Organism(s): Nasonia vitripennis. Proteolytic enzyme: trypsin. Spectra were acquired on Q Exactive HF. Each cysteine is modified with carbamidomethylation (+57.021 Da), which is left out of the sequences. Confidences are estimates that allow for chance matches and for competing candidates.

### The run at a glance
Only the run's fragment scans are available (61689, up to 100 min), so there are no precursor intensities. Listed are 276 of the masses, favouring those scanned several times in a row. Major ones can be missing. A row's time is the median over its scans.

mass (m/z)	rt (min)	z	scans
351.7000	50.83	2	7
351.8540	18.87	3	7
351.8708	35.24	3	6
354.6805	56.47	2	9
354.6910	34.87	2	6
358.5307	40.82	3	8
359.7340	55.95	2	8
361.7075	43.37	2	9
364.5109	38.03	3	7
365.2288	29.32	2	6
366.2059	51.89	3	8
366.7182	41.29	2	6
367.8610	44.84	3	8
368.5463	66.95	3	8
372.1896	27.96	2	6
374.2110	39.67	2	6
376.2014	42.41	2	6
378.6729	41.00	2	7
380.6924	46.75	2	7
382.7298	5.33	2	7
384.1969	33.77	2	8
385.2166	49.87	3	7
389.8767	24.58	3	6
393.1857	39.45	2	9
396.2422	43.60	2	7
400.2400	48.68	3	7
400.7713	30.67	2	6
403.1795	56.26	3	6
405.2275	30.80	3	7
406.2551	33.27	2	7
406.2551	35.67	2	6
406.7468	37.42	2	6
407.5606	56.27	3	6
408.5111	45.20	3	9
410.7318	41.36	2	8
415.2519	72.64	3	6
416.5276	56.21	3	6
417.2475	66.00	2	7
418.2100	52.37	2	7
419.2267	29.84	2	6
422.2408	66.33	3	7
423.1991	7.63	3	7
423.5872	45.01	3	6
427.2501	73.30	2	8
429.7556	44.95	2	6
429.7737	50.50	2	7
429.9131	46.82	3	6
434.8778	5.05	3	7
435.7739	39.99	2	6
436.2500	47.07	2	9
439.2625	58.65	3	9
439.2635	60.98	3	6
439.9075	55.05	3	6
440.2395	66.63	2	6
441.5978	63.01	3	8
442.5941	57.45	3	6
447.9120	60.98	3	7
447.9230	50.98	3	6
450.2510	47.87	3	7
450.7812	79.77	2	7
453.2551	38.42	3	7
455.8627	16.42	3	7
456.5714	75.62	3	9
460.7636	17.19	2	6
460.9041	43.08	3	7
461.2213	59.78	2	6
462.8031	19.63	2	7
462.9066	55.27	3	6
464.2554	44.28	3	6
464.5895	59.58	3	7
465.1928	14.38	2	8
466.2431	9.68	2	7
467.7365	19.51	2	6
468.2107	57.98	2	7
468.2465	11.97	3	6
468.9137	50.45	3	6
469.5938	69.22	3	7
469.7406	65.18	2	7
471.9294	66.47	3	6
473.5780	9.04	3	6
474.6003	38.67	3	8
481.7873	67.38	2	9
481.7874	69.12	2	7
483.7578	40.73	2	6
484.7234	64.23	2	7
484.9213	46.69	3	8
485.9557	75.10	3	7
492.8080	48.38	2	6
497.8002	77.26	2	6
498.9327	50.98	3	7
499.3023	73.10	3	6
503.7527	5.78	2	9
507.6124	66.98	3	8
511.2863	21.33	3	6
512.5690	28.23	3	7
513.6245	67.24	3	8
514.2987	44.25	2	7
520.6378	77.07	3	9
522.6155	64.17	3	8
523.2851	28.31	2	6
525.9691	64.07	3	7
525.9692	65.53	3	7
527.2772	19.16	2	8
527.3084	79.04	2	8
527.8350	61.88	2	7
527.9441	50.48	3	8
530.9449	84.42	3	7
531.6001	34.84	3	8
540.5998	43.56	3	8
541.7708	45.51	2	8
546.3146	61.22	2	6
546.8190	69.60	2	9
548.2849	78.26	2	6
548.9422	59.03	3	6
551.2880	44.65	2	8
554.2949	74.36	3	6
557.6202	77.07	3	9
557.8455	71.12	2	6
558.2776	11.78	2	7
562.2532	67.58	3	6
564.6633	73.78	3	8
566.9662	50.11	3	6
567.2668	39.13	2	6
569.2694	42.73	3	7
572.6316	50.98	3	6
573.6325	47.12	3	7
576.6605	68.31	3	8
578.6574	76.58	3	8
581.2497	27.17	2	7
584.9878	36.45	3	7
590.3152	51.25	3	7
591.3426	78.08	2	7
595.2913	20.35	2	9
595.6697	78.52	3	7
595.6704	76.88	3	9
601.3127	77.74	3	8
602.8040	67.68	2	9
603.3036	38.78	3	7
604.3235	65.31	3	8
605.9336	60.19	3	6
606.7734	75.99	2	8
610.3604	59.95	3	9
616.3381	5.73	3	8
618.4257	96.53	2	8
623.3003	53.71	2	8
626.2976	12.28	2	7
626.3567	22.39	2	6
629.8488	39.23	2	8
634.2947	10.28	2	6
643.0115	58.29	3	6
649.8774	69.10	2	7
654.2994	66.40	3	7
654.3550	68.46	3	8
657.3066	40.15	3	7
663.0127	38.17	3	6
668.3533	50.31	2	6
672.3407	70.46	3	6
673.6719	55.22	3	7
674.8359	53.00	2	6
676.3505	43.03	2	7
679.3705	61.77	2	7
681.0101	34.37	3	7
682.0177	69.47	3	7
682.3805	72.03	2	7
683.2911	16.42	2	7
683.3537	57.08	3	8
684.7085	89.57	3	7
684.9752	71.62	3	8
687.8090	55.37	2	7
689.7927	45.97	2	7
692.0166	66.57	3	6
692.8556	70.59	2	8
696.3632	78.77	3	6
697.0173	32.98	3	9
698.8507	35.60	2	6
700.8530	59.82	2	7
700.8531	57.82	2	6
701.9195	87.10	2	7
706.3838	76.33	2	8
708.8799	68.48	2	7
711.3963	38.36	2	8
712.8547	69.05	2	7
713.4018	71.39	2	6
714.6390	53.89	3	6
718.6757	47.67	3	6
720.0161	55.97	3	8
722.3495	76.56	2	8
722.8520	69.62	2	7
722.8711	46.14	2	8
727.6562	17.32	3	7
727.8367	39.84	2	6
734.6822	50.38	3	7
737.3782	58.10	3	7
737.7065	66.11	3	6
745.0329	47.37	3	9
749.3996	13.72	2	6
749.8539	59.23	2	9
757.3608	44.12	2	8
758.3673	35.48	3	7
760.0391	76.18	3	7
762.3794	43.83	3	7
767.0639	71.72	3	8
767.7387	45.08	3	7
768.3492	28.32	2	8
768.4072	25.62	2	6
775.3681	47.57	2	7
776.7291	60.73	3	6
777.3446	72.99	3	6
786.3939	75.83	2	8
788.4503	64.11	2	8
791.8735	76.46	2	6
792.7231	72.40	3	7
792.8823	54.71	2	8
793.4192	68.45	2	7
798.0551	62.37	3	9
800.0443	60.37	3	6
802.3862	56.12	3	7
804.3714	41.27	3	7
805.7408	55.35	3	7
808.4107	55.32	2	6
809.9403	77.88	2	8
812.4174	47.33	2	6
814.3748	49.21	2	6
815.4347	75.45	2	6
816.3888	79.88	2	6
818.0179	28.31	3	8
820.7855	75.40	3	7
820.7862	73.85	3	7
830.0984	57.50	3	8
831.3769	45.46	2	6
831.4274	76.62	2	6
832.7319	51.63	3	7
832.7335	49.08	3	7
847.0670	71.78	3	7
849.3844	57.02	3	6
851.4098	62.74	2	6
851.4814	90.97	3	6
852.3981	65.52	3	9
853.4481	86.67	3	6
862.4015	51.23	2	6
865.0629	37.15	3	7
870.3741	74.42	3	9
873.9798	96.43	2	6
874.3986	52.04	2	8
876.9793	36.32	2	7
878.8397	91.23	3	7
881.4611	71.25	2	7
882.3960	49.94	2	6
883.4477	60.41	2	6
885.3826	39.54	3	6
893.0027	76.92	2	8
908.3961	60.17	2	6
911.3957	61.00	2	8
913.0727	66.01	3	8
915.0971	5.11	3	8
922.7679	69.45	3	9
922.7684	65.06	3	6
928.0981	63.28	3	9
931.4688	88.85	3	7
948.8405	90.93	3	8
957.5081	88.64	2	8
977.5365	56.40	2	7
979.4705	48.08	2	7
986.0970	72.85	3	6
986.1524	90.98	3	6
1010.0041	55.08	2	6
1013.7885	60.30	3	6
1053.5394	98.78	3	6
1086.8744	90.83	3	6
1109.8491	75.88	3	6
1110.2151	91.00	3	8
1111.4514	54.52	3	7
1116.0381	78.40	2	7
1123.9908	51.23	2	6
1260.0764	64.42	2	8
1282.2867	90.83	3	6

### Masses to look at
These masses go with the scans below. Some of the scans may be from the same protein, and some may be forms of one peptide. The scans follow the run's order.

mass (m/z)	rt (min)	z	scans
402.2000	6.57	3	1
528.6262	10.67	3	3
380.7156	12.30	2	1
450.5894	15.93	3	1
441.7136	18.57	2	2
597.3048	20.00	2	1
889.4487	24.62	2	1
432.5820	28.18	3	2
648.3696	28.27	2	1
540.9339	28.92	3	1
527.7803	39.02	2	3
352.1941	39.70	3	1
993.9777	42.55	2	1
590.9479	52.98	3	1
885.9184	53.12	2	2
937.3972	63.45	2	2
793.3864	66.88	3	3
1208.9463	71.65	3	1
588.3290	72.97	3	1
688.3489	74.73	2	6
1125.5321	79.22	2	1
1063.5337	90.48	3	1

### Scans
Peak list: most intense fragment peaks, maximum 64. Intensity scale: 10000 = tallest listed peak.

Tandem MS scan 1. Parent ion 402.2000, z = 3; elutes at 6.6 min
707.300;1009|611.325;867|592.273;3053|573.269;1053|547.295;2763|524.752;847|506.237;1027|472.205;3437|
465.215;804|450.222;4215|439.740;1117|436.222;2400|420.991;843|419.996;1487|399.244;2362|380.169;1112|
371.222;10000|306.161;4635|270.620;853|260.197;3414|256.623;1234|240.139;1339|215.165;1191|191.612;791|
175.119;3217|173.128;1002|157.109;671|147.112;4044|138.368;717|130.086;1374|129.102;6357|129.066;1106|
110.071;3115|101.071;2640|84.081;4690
Peptide: RRQEEAEMR
How sure: firm, 99%
Assignments:
306.161,y2
450.222,b7(2+)
175.119,y1
101.071,imm Q
506.237,y4
524.752,y8(2+)
157.109,b2(2+)

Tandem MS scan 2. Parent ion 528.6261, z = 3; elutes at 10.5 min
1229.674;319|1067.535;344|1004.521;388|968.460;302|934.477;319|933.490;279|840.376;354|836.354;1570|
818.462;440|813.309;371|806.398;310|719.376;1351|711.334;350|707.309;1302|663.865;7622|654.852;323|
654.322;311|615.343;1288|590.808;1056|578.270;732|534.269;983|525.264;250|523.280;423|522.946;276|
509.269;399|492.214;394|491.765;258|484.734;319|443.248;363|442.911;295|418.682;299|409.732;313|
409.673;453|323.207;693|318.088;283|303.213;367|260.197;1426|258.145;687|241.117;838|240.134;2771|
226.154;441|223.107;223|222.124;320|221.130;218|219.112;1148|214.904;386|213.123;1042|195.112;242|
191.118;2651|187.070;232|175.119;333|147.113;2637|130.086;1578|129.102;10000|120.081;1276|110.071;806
Peptide: not identified

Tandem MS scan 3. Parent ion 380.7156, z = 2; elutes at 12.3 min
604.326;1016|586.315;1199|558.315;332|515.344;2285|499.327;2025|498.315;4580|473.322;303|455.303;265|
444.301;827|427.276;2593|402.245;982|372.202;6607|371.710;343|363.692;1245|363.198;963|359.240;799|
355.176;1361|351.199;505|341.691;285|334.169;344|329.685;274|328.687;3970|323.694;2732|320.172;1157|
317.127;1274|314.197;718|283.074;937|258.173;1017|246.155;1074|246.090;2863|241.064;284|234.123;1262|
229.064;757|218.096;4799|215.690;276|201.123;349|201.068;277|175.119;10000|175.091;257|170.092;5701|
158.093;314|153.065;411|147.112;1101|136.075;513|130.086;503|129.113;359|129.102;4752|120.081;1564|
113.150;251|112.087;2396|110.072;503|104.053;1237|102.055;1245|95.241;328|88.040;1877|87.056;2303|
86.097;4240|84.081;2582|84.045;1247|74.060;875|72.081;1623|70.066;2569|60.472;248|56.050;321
Peptide: MGGRLAR
How sure: good, 85%
Assignments:
175.119,y1
372.202,p-NH3(2+)
218.096,a3
498.315,y4-NH3
86.097,imm L/I
246.090,b3
112.087,imm R-NH3
515.344,y4
104.053,imm M
586.315,b6
246.155,y2
258.173,y4(2+)
359.240,y3
129.113,imm R
371.710,p-H2O(2+)
558.315,a6
158.093,y1-NH3

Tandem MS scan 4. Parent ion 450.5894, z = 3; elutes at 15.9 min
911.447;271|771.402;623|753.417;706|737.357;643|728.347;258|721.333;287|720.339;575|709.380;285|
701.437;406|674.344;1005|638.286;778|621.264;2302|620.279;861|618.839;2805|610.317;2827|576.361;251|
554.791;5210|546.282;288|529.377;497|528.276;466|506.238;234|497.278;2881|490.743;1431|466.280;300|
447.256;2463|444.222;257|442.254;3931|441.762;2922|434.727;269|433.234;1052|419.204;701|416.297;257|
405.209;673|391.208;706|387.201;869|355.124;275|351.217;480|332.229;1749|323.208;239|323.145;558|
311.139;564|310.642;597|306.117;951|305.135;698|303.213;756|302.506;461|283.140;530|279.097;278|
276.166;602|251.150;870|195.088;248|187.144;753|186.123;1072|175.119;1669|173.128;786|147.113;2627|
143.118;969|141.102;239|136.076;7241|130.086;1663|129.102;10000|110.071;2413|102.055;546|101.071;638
Peptide: no reliable match

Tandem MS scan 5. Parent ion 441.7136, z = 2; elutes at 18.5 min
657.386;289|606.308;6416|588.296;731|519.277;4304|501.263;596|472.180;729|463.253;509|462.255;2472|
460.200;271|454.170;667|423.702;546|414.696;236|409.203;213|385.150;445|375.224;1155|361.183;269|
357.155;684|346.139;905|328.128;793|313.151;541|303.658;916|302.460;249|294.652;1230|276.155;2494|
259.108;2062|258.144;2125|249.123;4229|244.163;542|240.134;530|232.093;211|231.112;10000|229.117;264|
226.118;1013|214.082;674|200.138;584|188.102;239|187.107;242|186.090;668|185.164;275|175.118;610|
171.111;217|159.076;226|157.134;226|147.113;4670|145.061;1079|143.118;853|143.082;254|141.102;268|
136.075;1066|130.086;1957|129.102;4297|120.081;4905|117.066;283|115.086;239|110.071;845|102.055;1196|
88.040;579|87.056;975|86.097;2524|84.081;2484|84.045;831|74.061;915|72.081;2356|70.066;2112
Peptide: EFSGSVEK
How sure: firm, 99%
Assignments:
606.308,y6
120.081,imm F
147.113,y1
519.277,y5
129.102,y1-H2O
249.123,a2
276.155,y2
84.081,imm K-NH3
462.255,y4
72.081,imm V
258.144,y2-H2O
259.108,b2-H2O
130.086,y1-NH3
294.652,y6-H2O(2+)
102.055,a1
375.224,y3
145.061,int. SG
303.658,y6(2+)
346.139,b3-H2O
84.045,imm E-H2O
588.296,y6-H2O
214.082,int. SGS-H2O
501.263,y5-H2O
117.066,int. SG-CO
229.117,int. VE
187.107,int. SV
232.093,int. SGS

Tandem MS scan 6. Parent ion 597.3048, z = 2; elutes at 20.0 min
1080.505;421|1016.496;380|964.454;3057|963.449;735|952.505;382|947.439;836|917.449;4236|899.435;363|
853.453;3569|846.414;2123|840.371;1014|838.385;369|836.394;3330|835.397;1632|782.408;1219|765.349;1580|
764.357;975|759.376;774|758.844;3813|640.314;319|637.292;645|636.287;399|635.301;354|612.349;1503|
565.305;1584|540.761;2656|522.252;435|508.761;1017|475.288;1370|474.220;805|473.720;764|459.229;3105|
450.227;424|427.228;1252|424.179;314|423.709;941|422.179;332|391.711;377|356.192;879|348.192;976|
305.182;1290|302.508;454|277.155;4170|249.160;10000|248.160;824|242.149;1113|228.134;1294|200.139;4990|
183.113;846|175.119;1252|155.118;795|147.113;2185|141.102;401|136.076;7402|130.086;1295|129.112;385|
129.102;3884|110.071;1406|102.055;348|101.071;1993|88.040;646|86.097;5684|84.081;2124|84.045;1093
Peptide: LYASM[Oxidation]HGIGTK
How sure: firm, 99%
Assignments:
249.160,a2
136.076,imm Y
86.097,imm L/I
917.449,y9
277.155,b2
129.102,y1-H2O
853.453,y9-CH4SO
459.229,y9(2+)
540.761,y10(2+)
147.113,y1
84.081,imm K-NH3
846.414,y8
565.305,p-CH4SO(2+)
612.349,y6
110.071,imm H
475.288,y5
130.086,y1-NH3
228.134,int. GIG
305.182,y3
427.228,y9-CH4SO(2+)
508.761,y10-CH4SO(2+)
348.192,b3
423.709,y8(2+)
248.160,y2
474.220,b9(2+) M+1
759.376,y7
473.720,b9(2+)
450.227,y9-H2O(2+)
1080.505,y10
391.711,y8-CH4SO(2+)
899.435,y9-H2O

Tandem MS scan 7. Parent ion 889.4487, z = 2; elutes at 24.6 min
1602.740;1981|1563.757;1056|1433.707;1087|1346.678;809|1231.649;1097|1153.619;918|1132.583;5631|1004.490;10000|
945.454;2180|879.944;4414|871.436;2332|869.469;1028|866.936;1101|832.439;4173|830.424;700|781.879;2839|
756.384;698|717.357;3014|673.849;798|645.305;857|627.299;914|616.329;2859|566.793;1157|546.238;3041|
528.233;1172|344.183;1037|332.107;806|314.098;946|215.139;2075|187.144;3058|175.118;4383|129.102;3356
Peptide: TLESDVKGDTSGHFKR selected as M+1
How sure: firm, 99%
Assignments:
1004.490,y9
1132.583,y10
879.944,p-H2O(2+)
175.118,y1
832.439,y7
187.144,a2
546.238,b5
717.357,y13(2+)
616.329,y11(2+)
781.879,y14(2+)
945.454,b9
215.139,b2
528.233,b5-H2O
566.793,y10(2+)
1231.649,y11
1433.707,y13
344.183,b3
314.098,int. ESD-H2O
627.299,b6-H2O
645.305,b6
1346.678,y12
332.107,int. ESD
830.424,b8

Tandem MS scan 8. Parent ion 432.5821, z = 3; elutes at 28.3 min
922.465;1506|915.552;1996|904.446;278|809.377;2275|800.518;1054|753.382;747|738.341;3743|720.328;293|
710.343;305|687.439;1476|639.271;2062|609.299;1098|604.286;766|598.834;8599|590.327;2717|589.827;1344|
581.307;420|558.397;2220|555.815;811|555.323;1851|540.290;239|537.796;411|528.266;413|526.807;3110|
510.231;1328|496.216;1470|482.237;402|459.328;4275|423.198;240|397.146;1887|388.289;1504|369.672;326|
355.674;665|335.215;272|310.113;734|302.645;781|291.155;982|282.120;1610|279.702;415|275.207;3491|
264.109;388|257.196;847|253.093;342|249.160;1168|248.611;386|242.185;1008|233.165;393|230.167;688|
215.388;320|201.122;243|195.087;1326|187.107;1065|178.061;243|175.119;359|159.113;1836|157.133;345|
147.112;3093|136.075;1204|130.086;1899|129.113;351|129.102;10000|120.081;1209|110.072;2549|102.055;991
Peptide: VSGHDIEVAIKK
How sure: firm, 99%
Assignments:
129.102,y1-H2O
598.834,y11(2+)
459.328,y4
738.341,b7
275.207,y2
526.807,y9(2+)
147.112,y1
590.327,y11-NH3(2+)
110.072,imm H
558.397,y5
915.552,y8
130.086,y1-NH3
397.146,int. SGHD
555.323,y10(2+)
159.113,a2
282.120,int. SGH
388.289,y3
687.439,y6
496.216,b5
589.827,y11-H2O(2+)
195.087,int. GH
609.299,b6
187.107,b2
800.518,y7
242.185,int. IK
102.055,imm E
257.196,y2-H2O
310.113,int. GHD
230.167,y4(2+)
279.702,y5(2+)
264.109,int. SGH-H2O
248.611,b5(2+)
253.093,int. HD
369.672,b7(2+)
710.343,a7
720.328,b7-H2O
335.215,y6-H2O(2+)
423.198,int. GHDI

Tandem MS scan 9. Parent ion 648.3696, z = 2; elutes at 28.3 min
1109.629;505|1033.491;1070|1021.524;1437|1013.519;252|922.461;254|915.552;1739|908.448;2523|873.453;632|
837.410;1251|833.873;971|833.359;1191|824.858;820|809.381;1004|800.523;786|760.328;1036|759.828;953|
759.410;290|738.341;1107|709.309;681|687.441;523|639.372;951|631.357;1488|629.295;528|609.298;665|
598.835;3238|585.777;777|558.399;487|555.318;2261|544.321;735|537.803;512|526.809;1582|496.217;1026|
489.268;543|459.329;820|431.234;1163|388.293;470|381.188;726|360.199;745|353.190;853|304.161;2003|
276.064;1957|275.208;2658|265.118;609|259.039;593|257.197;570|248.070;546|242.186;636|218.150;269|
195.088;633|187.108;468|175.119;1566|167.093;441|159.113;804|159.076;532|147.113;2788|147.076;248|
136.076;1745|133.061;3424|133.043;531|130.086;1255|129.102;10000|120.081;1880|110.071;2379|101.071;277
Same neutral mass as scan 8, in a different charge state and at about the same time. Recurring here: that scan's y4, y5, y6, y7, y8, y9(2+), y10(2+) and y11(2+).
Peptide: VSGHDIEVAIKK
How sure: firm, 99%
Assignments:
129.102,y1-H2O
598.835,y11(2+)
147.113,y1
275.208,y2
908.448,b9
110.071,imm H
555.318,y10(2+)
915.552,y8
526.809,y9(2+)
1021.524,b10
130.086,y1-NH3
837.410,b8
738.341,b7
496.217,b5
353.190,a4
459.329,y4
159.113,a2
800.523,y7
381.188,b4
609.298,b6
242.186,int. IK
195.088,int. GH
257.197,y2-H2O
687.441,y6
1109.629,y10
558.399,y5
388.293,y3
187.108,b2
167.093,int. GH-CO
Looks chimeric with: DCFTCSHCNQSLAGQR, charge 3, m/z 647.60; its peaks: y1 175.119, b2 276.064, y3 360.199, y4 431.234, y5 544.321, y7 759.410, y8 873.453, y9 1033.491

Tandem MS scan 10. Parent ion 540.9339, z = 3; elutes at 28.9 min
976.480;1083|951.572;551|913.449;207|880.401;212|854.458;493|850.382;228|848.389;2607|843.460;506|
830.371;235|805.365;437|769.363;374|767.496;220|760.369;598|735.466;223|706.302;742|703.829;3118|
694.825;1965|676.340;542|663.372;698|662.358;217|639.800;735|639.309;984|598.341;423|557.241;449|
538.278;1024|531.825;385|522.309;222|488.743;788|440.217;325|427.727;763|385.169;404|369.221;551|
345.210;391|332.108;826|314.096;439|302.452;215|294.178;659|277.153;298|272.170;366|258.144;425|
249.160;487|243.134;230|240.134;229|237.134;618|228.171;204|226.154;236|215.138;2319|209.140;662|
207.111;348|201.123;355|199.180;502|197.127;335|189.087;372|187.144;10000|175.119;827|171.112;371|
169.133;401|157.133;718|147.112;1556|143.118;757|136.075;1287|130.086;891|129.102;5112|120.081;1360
Peptide: TLESDVKGDTSGHFK
How sure: firm, 99%
Assignments:
187.144,a2
129.102,y1-H2O
703.829,y13(2+)
848.389,y8
215.138,b2
694.825,y13-H2O(2+)
147.112,y1
120.081,imm F
976.480,y9
538.278,y10(2+)
639.309,y12(2+)
130.086,y1-NH3
332.108,int. ESD
488.743,y9(2+)
294.178,y2
760.369,y14(2+)
676.340,y6
314.096,int. ESD-H2O
189.087,int. TS
197.127,b2-H2O
277.153,y2-NH3
830.371,y8-H2O
243.134,int. LE
228.171,int. VK

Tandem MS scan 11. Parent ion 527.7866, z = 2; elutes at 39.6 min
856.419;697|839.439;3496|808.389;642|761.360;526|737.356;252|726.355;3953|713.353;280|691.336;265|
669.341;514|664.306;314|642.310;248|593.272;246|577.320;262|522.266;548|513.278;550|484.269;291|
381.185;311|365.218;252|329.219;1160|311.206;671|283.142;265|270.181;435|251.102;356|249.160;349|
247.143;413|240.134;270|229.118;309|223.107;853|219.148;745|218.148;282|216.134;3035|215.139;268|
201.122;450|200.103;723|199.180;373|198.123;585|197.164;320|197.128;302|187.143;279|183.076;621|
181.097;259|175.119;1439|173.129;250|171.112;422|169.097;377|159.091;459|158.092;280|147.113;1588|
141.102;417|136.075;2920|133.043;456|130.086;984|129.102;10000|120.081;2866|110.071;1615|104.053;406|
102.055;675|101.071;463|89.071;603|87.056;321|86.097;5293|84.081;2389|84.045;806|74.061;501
Peptide: SKIGFFAER
How sure: firm, 99%
Assignments:
86.097,imm L/I
726.355,y6
839.439,y7
216.134,b2
120.081,imm F
84.081,imm K-NH3
175.119,y1
329.219,b3
84.045,imm E-H2O
102.055,imm E
311.206,b3-H2O
198.123,b2-H2O
522.266,y4
484.269,y8(2+)
158.092,y1-NH3

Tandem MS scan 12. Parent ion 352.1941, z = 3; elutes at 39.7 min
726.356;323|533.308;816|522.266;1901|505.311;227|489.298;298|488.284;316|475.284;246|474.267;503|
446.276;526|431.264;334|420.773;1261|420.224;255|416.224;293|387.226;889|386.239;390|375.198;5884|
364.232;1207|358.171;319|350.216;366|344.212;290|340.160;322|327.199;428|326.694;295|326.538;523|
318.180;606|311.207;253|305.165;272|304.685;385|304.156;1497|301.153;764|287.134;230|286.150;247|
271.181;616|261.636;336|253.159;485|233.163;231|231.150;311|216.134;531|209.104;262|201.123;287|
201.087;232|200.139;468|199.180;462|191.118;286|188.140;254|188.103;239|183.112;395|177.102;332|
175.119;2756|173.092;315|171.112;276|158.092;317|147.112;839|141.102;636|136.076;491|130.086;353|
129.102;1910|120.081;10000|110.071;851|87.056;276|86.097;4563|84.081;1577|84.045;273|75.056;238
The same neutral mass as scan 11, in a different charge state and at about the same time. Shared peaks include that scan's b2, y1, y4 and y6.
Peptide: SKIGFFAER
How sure: firm, 99%
Assignments:
120.081,imm F
375.198,y3
86.097,imm L/I
175.119,y1
522.266,y4
84.081,imm K-NH3
533.308,b5
318.180,int. IGF
216.134,b2
446.276,int. KIGF
386.239,b4
261.636,y4(2+)
726.356,y6
358.171,y3-NH3
158.092,y1-NH3
173.092,int. AE-CO
171.112,int. IG
84.045,imm E-H2O
420.224,y7(2+)
188.140,a2
311.207,b3-H2O
286.150,y2-H2O
188.103,y3(2+)
201.087,int. AE
287.134,y2-NH3
505.311,a5

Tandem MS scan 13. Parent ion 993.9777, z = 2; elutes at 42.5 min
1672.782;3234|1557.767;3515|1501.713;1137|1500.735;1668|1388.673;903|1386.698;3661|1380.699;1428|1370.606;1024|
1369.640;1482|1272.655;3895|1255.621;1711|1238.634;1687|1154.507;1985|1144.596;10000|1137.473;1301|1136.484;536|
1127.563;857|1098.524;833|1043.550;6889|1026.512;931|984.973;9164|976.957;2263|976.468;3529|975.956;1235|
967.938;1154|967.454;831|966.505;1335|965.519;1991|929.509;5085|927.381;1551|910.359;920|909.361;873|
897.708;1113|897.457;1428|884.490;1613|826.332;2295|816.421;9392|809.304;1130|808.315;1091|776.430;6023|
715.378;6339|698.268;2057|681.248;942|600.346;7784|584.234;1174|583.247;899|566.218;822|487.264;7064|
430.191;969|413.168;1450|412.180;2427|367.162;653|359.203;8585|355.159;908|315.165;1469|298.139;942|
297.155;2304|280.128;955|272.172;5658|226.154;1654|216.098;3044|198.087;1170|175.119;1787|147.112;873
Peptide: QSVDGNNQTNLTDIQSPR
How sure: firm, 99%
Assignments:
1144.596,y10
816.421,y7
984.973,p-H2O(2+)
359.203,y3
600.346,y5
487.264,y4
1043.550,y9
715.378,y6
272.172,y2
929.509,y8
1272.655,y11
1386.698,y12
1557.767,y14
1672.782,y15
216.098,b2
412.180,b4-H2O
297.155,b3-H2O
826.332,b8-NH3
698.268,b7-NH3
1154.507,b11-NH3
175.119,y1
1255.621,y11-NH3
1500.735,y13
927.381,b9-NH3
315.165,b3
413.168,b4-NH3
584.234,b6-NH3
198.087,b2-H2O
430.191,b4
298.139,b3-NH3
1026.512,y9-NH3
583.247,b6-H2O
1127.563,y10-NH3

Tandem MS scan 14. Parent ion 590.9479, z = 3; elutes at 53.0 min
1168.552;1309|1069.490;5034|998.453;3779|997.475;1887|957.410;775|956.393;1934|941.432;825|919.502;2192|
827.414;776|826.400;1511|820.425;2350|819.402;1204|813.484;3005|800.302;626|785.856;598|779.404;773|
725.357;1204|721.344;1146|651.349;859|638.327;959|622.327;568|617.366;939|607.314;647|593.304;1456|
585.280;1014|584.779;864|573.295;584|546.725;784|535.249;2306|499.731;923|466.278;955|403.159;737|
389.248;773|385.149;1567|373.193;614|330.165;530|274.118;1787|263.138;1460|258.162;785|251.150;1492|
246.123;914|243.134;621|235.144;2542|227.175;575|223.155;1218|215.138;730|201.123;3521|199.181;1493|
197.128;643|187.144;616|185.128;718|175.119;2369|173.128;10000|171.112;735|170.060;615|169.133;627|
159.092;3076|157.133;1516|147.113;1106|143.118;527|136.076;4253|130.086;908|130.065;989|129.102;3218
Peptide: SLESWVAGDTSGDYKR
How sure: firm, 99%
Assignments:
173.128,a2
1069.490,y10
136.076,imm Y
998.453,y9
201.123,b2
159.092,imm W
175.119,y1
535.249,y10(2+)
274.118,int. SW
385.149,int. ESW-H2O
826.400,y7
1168.552,y11
725.357,y6
721.344,y13(2+)
585.280,p-NH3(3+)
638.327,y5
466.278,y3
499.731,y9(2+)
246.123,int. SW-CO
584.779,y11(2+)
941.432,y8
403.159,int. ESW
171.112,int. VA
215.138,int. LE-CO
243.134,int. LE
785.856,y14(2+)
330.165,b3
143.118,int. VA-CO

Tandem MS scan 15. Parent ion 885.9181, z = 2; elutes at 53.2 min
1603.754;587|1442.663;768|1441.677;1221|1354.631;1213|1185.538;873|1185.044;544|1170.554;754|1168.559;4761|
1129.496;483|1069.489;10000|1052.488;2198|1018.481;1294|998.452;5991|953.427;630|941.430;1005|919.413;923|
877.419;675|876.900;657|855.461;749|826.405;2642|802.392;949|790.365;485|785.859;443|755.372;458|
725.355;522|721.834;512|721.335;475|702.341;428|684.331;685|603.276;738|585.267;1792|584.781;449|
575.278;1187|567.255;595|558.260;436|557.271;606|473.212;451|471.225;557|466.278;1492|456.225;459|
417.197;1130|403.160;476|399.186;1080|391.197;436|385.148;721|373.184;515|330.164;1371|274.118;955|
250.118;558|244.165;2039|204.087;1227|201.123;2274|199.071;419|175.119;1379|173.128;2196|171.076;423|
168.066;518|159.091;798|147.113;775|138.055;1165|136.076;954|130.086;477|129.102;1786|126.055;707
Same neutral mass as scan 14, at another charge and at about the same time. The peaks in common include scan 14's y7, y8, y9, y10, y11, y11(2+), y13(2+) and y14(2+).
Peptide: SLESWVAGDTSGDYKR
How sure: firm, 99%
Assignments:
1069.489,y10
998.452,y9
1168.559,y11
826.405,y7
201.123,b2
173.128,a2
585.267,b5-H2O
466.278,y3
175.119,y1
330.164,b3
1441.677,y13
1354.631,y12
575.278,a5
417.197,b4
399.186,b4-H2O
941.430,y8
274.118,int. SW
136.076,imm Y
159.091,imm W
603.276,b5
385.148,int. ESW-H2O
684.331,b6-H2O
876.900,p-H2O(2+)
725.355,y6
373.184,int. SWV
721.834,y13(2+) M+1
403.160,int. ESW
721.335,y13(2+)
755.372,b7-H2O
584.781,y11(2+)
785.859,y14(2+)
702.341,b6

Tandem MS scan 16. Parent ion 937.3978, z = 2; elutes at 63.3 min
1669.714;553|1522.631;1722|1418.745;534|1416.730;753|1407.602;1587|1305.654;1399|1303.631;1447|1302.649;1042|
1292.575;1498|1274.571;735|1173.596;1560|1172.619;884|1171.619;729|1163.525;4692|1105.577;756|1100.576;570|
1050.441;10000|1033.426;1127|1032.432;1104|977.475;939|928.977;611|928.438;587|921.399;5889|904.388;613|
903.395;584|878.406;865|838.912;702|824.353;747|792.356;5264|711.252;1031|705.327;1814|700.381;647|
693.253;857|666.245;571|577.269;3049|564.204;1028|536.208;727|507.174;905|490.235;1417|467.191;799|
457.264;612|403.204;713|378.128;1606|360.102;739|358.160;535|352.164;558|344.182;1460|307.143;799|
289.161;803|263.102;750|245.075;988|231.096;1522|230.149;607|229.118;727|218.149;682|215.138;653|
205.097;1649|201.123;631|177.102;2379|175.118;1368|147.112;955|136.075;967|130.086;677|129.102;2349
Peptide: GFFDDEIEESQSSNNR
How sure: firm, 99%
Assignments:
1050.441,y9
921.399,y8
792.356,y7
1163.525,y10
577.269,y5
177.102,a2
705.327,y6
1522.631,y13
205.097,b2
378.128,int. FDD
1407.602,y12
1292.575,y11
490.235,y4
175.118,y1
1033.426,y9-NH3
1032.432,y9-H2O
711.252,b6
564.204,b5-H2O
245.075,int. DE
507.174,int. FDDE
693.253,b6-H2O
289.161,y2
467.191,b4
263.102,int. FD
824.353,b7
360.102,int. DDE
1274.571,y11-H2O
403.204,y3
903.395,y8-H2O
352.164,b3
358.160,int. DEI
Looks chimeric with: VVEEIAEKVAEETTEAK, charge 2, m/z 937.98; its peaks: y1 147.112, y2 218.149, y8 878.406, y9 977.475, y10 1105.577, y12 1305.654

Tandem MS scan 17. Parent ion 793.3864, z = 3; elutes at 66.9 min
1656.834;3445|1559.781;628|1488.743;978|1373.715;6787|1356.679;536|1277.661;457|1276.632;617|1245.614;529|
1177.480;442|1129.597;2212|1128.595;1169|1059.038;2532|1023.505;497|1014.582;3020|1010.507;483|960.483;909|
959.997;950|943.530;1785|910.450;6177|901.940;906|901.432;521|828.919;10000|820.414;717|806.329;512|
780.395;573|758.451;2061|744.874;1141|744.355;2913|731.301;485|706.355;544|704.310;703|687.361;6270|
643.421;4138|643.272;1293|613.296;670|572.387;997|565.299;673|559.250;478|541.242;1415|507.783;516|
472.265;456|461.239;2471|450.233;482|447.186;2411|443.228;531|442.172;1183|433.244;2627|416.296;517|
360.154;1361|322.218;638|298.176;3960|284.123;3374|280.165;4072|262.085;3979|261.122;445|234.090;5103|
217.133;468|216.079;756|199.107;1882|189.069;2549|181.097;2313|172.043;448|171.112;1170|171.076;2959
Peptide: CTPTVYPADPFDANADAGVLRK
How sure: firm, 99%
Assignments:
828.919,y16(2+)
1373.715,y13
687.361,y13(2+)
910.450,y17(2+)
234.090,a2
643.421,y6
280.165,int. PTV-H2O
262.085,b2
298.176,int. PTV
1656.834,y16
284.123,int. PAD
1059.038,y20(2+)
461.239,int. PTVY
447.186,int. YPAD
181.097,int. TP-H2O
1129.597,y11
758.451,y7
199.107,int. TP
943.530,y9
541.242,b5-H2O
360.154,int. DPF
643.272,int. PADPFD
442.172,b4-H2O
171.112,int. TP-CO
744.874,y14(2+)
572.387,y5
1488.743,y14
901.940,y17-NH3(2+)
820.414,y16-NH3(2+)
704.310,b6-H2O
565.299,y11(2+)
322.218,y6(2+)
1559.781,y15
780.395,y15(2+)
706.355,y20(3+)
1356.679,y13-NH3
416.296,y3
507.783,y10(2+)
1010.507,y19(2+)
559.250,b5
472.265,y9(2+)
261.122,int. YP

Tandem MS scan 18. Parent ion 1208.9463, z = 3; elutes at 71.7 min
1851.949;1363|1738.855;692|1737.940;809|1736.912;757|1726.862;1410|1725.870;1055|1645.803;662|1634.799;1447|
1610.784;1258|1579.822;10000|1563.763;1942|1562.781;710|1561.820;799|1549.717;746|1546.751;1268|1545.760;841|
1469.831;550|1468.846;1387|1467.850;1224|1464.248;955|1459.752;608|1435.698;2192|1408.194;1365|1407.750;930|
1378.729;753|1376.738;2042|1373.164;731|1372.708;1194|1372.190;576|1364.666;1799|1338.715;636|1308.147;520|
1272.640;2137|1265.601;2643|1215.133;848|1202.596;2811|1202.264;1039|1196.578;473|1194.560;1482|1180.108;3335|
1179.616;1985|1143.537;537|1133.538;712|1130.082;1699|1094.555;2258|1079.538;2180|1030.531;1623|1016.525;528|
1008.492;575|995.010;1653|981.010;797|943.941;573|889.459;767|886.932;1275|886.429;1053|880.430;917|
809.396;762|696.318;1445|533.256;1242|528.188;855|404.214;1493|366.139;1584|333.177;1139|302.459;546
Peptide: LLVSLVQANRDENQGVDHAQAVADAQALYEAGEK selected as M+2
How sure: firm, 99%
Assignments:
1180.108,b22(2+) M+1
1202.596,p-NH3(3+)
1265.601,y12
1094.555,b20(2+)
1435.698,y14
1079.538,y10
1272.640,b24(2+)
1179.616,b22(2+)
1563.763,y15
1364.666,y13
1130.082,b21(2+)
995.010,b18(2+)
1030.531,b19(2+)
404.214,y4
1194.560,y11
1634.799,y16
696.318,y6
1851.949,b17
886.932,y17(2+) M+1
1546.751,y15-NH3
533.256,y5
333.177,y3
886.429,y17(2+)
1202.264,p-H2O(3+)
1464.248,b28(2+)
880.430,y8
1215.133,b23(2+)
1545.760,b29(2+)
809.396,y7
1736.912,b16
1738.855,b33(2+)
1645.803,b31(2+)
1338.715,b12
1372.190,b26(2+)
1008.492,y9
943.941,y18(2+)
1308.147,b25(2+)

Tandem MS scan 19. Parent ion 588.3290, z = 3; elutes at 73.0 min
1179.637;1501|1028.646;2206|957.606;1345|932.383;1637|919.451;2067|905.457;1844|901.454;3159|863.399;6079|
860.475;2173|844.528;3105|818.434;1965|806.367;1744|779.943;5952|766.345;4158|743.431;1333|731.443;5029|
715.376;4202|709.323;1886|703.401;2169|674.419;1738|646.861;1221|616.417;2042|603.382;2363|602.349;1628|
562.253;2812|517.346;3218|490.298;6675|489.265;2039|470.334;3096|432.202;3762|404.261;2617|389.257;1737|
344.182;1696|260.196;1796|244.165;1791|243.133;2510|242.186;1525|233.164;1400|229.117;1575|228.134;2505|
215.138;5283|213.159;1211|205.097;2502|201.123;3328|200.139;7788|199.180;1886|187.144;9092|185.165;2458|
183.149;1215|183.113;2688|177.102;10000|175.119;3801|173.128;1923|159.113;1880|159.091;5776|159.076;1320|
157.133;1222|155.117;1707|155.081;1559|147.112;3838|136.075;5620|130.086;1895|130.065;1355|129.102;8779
Peptide: GFGTDEKAIIDVLTKR
How sure: firm, 99%
Assignments:
177.102,a2
779.943,y14(2+)
731.443,y6
175.119,y1
517.346,y4
844.528,y7
404.261,y3
205.097,b2
1028.646,y9
919.451,b9
616.417,y5
806.367,b8
957.606,y8
Looks chimeric with: TITLEVEASDTIENVK, charge 3, m/z 587.98; its peaks: y1 147.112, b2 215.138, y4 489.265, y5 602.349, y6 703.401, y8 905.457

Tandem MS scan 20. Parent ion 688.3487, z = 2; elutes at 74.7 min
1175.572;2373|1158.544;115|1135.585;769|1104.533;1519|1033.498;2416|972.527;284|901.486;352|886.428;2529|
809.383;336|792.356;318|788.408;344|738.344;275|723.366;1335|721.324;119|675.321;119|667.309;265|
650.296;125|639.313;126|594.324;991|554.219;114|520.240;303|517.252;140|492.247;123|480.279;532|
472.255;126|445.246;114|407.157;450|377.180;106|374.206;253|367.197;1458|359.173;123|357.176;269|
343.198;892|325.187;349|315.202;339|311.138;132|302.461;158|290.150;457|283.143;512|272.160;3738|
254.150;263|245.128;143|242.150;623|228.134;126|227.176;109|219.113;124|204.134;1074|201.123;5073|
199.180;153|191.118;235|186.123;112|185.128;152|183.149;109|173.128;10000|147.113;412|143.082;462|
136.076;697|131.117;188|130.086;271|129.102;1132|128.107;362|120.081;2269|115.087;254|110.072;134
Peptide: SIAAFYENLYGK
How sure: firm, 99%
Assignments:
173.128,a2
201.123,b2
272.160,b3
886.428,y7
1033.498,y8
1175.572,y10
120.081,imm F
1104.533,y9
367.197,y3
723.366,y6
129.102,y1-H2O
204.134,y2
594.324,y5
343.198,b4
136.076,imm Y
480.279,y4
283.143,int. FY-CO
143.082,int. AA
290.150,int. AAF
407.157,int. YEN
147.113,y1
325.187,b4-H2O
315.202,a4
520.240,int. YENL
130.086,y1-NH3
357.176,int. ENL
254.150,b3-H2O
115.087,int. AA-CO
191.118,int. AF-CO
185.128,int. IA
517.252,y8(2+)
311.138,int. FY
228.134,int. NL
472.255,b5-H2O
219.113,int. AF
1158.544,y10-NH3
186.123,y2-H2O

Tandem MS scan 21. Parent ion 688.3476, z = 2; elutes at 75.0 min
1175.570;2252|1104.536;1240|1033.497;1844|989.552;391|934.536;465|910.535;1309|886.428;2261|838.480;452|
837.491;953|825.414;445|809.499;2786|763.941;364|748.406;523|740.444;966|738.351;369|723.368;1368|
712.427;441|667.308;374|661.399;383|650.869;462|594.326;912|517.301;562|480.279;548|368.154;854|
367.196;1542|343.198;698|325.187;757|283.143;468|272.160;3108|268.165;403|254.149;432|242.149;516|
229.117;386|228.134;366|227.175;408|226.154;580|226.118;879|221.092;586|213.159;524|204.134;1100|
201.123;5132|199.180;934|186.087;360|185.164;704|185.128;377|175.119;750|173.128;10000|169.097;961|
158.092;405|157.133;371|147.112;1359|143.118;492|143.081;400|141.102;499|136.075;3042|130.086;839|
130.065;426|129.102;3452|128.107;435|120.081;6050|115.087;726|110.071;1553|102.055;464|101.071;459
The same precursor as scan 20 and at about the same time. Shared peaks include scan 20's y3, y4, y5, y6, y7, y8, y9 and y10.
Peptide: SIAAFYENLYGK
How sure: firm, 99%
Assignments:
173.128,a2
120.081,imm F
201.123,b2
129.102,y1-H2O
272.160,b3
136.075,imm Y
886.428,y7
1175.570,y10
1033.497,y8
367.196,y3
723.368,y6
147.112,y1
1104.536,y9
204.134,y2
594.326,y5
130.086,y1-NH3
325.187,b4-H2O
115.087,int. AA-CO
343.198,b4
221.092,int. YG
480.279,y4
102.055,imm E
254.149,b3-H2O
143.081,int. AA
185.128,int. IA
157.133,int. IA-CO
228.134,int. NL

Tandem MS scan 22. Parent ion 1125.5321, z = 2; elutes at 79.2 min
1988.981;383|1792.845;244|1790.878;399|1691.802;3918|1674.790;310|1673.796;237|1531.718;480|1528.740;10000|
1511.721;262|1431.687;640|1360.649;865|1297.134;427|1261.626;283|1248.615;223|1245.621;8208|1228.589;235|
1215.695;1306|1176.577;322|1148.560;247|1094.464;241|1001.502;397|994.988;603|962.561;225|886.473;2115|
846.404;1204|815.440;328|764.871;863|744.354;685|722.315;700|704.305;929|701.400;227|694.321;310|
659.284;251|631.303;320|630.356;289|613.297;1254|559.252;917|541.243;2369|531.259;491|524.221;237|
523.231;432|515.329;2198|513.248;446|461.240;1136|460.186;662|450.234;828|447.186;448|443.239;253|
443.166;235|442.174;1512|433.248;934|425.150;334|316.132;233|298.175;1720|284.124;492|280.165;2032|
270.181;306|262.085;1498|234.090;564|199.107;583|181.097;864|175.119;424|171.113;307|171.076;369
Compared with scan 17, the neutral mass is about 128.09 Da lighter. Shared peaks include scan 17's b2 and b5. Shifted by that mass: that scan's y6 to 515.329 (y5 here), y7 to 630.356 (y6 here), y9 to 815.440 (y8 here), y11 to 1001.502 (y10 here), y13 to 1245.621 (y12 here).
Peptide: CTPTVYPADPFDANADAGVLR
How sure: firm, 99%
Assignments:
1528.740,y15
1245.621,y12
1691.802,y16
541.243,b5-H2O
515.329,y5
886.473,y9
280.165,int. PTV-H2O
298.175,int. PTV
442.174,b4-H2O
262.085,b2
846.404,y16(2+)
461.240,int. PTVY
704.305,b6-H2O
559.252,b5
1360.649,y13
181.097,int. TP-H2O
764.871,y15(2+)
722.315,b6
460.186,b4
1431.687,y14
994.988,y19(2+)
199.107,int. TP
234.090,a2
284.124,int. PAD
531.259,a5
447.186,int. YPAD
175.119,y1
1790.878,y17
1001.502,y10
1988.981,y19
815.440,y8
694.321,a6
1674.790,y16-H2O M+1
171.113,int. TP-CO
270.181,int. GVL
630.356,y6
1511.721,y15-NH3
1148.560,y11
1673.796,y16-H2O
1228.589,y12-NH3
701.400,y7

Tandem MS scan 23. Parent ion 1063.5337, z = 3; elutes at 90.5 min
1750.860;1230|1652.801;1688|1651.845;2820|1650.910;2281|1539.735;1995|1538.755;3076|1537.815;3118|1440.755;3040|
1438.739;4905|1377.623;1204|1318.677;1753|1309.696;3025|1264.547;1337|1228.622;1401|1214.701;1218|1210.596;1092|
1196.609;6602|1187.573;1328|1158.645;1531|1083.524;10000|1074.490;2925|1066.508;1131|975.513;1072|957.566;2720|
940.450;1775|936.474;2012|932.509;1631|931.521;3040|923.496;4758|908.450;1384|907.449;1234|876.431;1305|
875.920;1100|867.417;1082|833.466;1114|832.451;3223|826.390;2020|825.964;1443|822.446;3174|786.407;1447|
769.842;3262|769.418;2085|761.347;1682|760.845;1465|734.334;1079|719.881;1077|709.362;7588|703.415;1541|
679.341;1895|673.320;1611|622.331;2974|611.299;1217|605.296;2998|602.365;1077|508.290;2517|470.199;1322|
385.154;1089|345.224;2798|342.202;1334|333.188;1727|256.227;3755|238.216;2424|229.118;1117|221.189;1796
Peptide: ELHDAISGLGTDEEALVEILCTLSNYGIR
How sure: firm, 99%
Assignments:
1083.524,y9
709.362,y6
1196.609,y10
1438.739,y12
923.496,y8
769.842,b15(2+)
822.446,y7
1537.815,y13
1309.696,y11
605.296,b12(2+)
622.331,y5
345.224,y3
508.290,y4
1650.910,y14
769.418,y13(2+)
826.390,b16(2+)
936.474,b9
679.341,b6
940.450,b18(2+)
761.347,b15-H2O(2+) M+1
760.845,b15-H2O(2+)
342.202,int. LVE
1750.860,b17
1066.508,y9-NH3
229.118,int. VE
875.920,b17(2+)
734.334,b14(2+)
719.881,y12(2+)

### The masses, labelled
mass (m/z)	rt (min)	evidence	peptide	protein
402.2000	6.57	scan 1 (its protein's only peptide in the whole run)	RRQEEAEMR	Coiled-coil domain-containing protein 25 (A0A7M7PXJ5) (rests on one peptide)
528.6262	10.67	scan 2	no label	-
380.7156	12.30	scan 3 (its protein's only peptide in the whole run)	MGGRLAR	Uncharacterized protein (A0A7M7TAK6) (rests on one peptide)
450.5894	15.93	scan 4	no label	-
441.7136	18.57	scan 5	EFSGSVEK	Annexin (A0A7M7GD71)
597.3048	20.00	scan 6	LYASM[Oxidation]HGIGTK	Annexin (A0A7M7GD71)
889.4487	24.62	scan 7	TLESDVKGDTSGHFKR selected as M+1	Annexin (A0A7M7GD71)
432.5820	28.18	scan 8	VSGHDIEVAIKK	Annexin (A0A7M7GD71)
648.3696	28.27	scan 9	VSGHDIEVAIKK	Annexin (A0A7M7GD71)
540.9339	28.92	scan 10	TLESDVKGDTSGHFK	Annexin (A0A7M7GD71)
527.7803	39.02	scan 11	SKIGFFAER	Annexin (A0A7M7GD71)
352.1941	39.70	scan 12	SKIGFFAER	Annexin (A0A7M7GD71)
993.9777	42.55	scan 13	QSVDGNNQTNLTDIQSPR	Alpha-tubulin N-acetyltransferase (A0A7M7IQ22)
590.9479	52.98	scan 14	SLESWVAGDTSGDYKR	Annexin (A0A7M7GD71)
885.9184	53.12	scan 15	SLESWVAGDTSGDYKR	Annexin (A0A7M7GD71)
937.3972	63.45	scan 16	GFFDDEIEESQSSNNR	Alpha-tubulin N-acetyltransferase (A0A7M7IQ22)
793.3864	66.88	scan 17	CTPTVYPADPFDANADAGVLRK	Annexin (A0A7M7GD71)
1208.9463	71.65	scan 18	LLVSLVQANRDENQGVDHAQAVADAQALYEAGEK selected as M+2	Annexin (A0A7M7GD71)
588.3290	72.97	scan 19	GFGTDEKAIIDVLTKR	Annexin (A0A7M7GD71)
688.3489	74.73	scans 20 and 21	SIAAFYENLYGK	Annexin (A0A7M7GD71)
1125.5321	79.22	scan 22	CTPTVYPADPFDANADAGVLR	Annexin (A0A7M7GD71)
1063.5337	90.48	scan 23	ELHDAISGLGTDEEALVEILCTLSNYGIR	Annexin (A0A7M7GD71)

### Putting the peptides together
- Scans 5, 6, 7, 8, 9, 10, 11, 12, 14, 15, 17, 18, 19, 20, 21, 22 and 23: 13 peptides of Annexin (100113651, A0A7M7GD71). These scans cover residues 11-32, 36-51, 101-191, 222-241, 252-271 and 301-316 of its 324 residues.
- Scans 13 and 16: 2 peptides of Alpha-tubulin N-acetyltransferase (A0A7M7IQ22). These scans cover residues 185-200 and 209-226 of its 388 residues.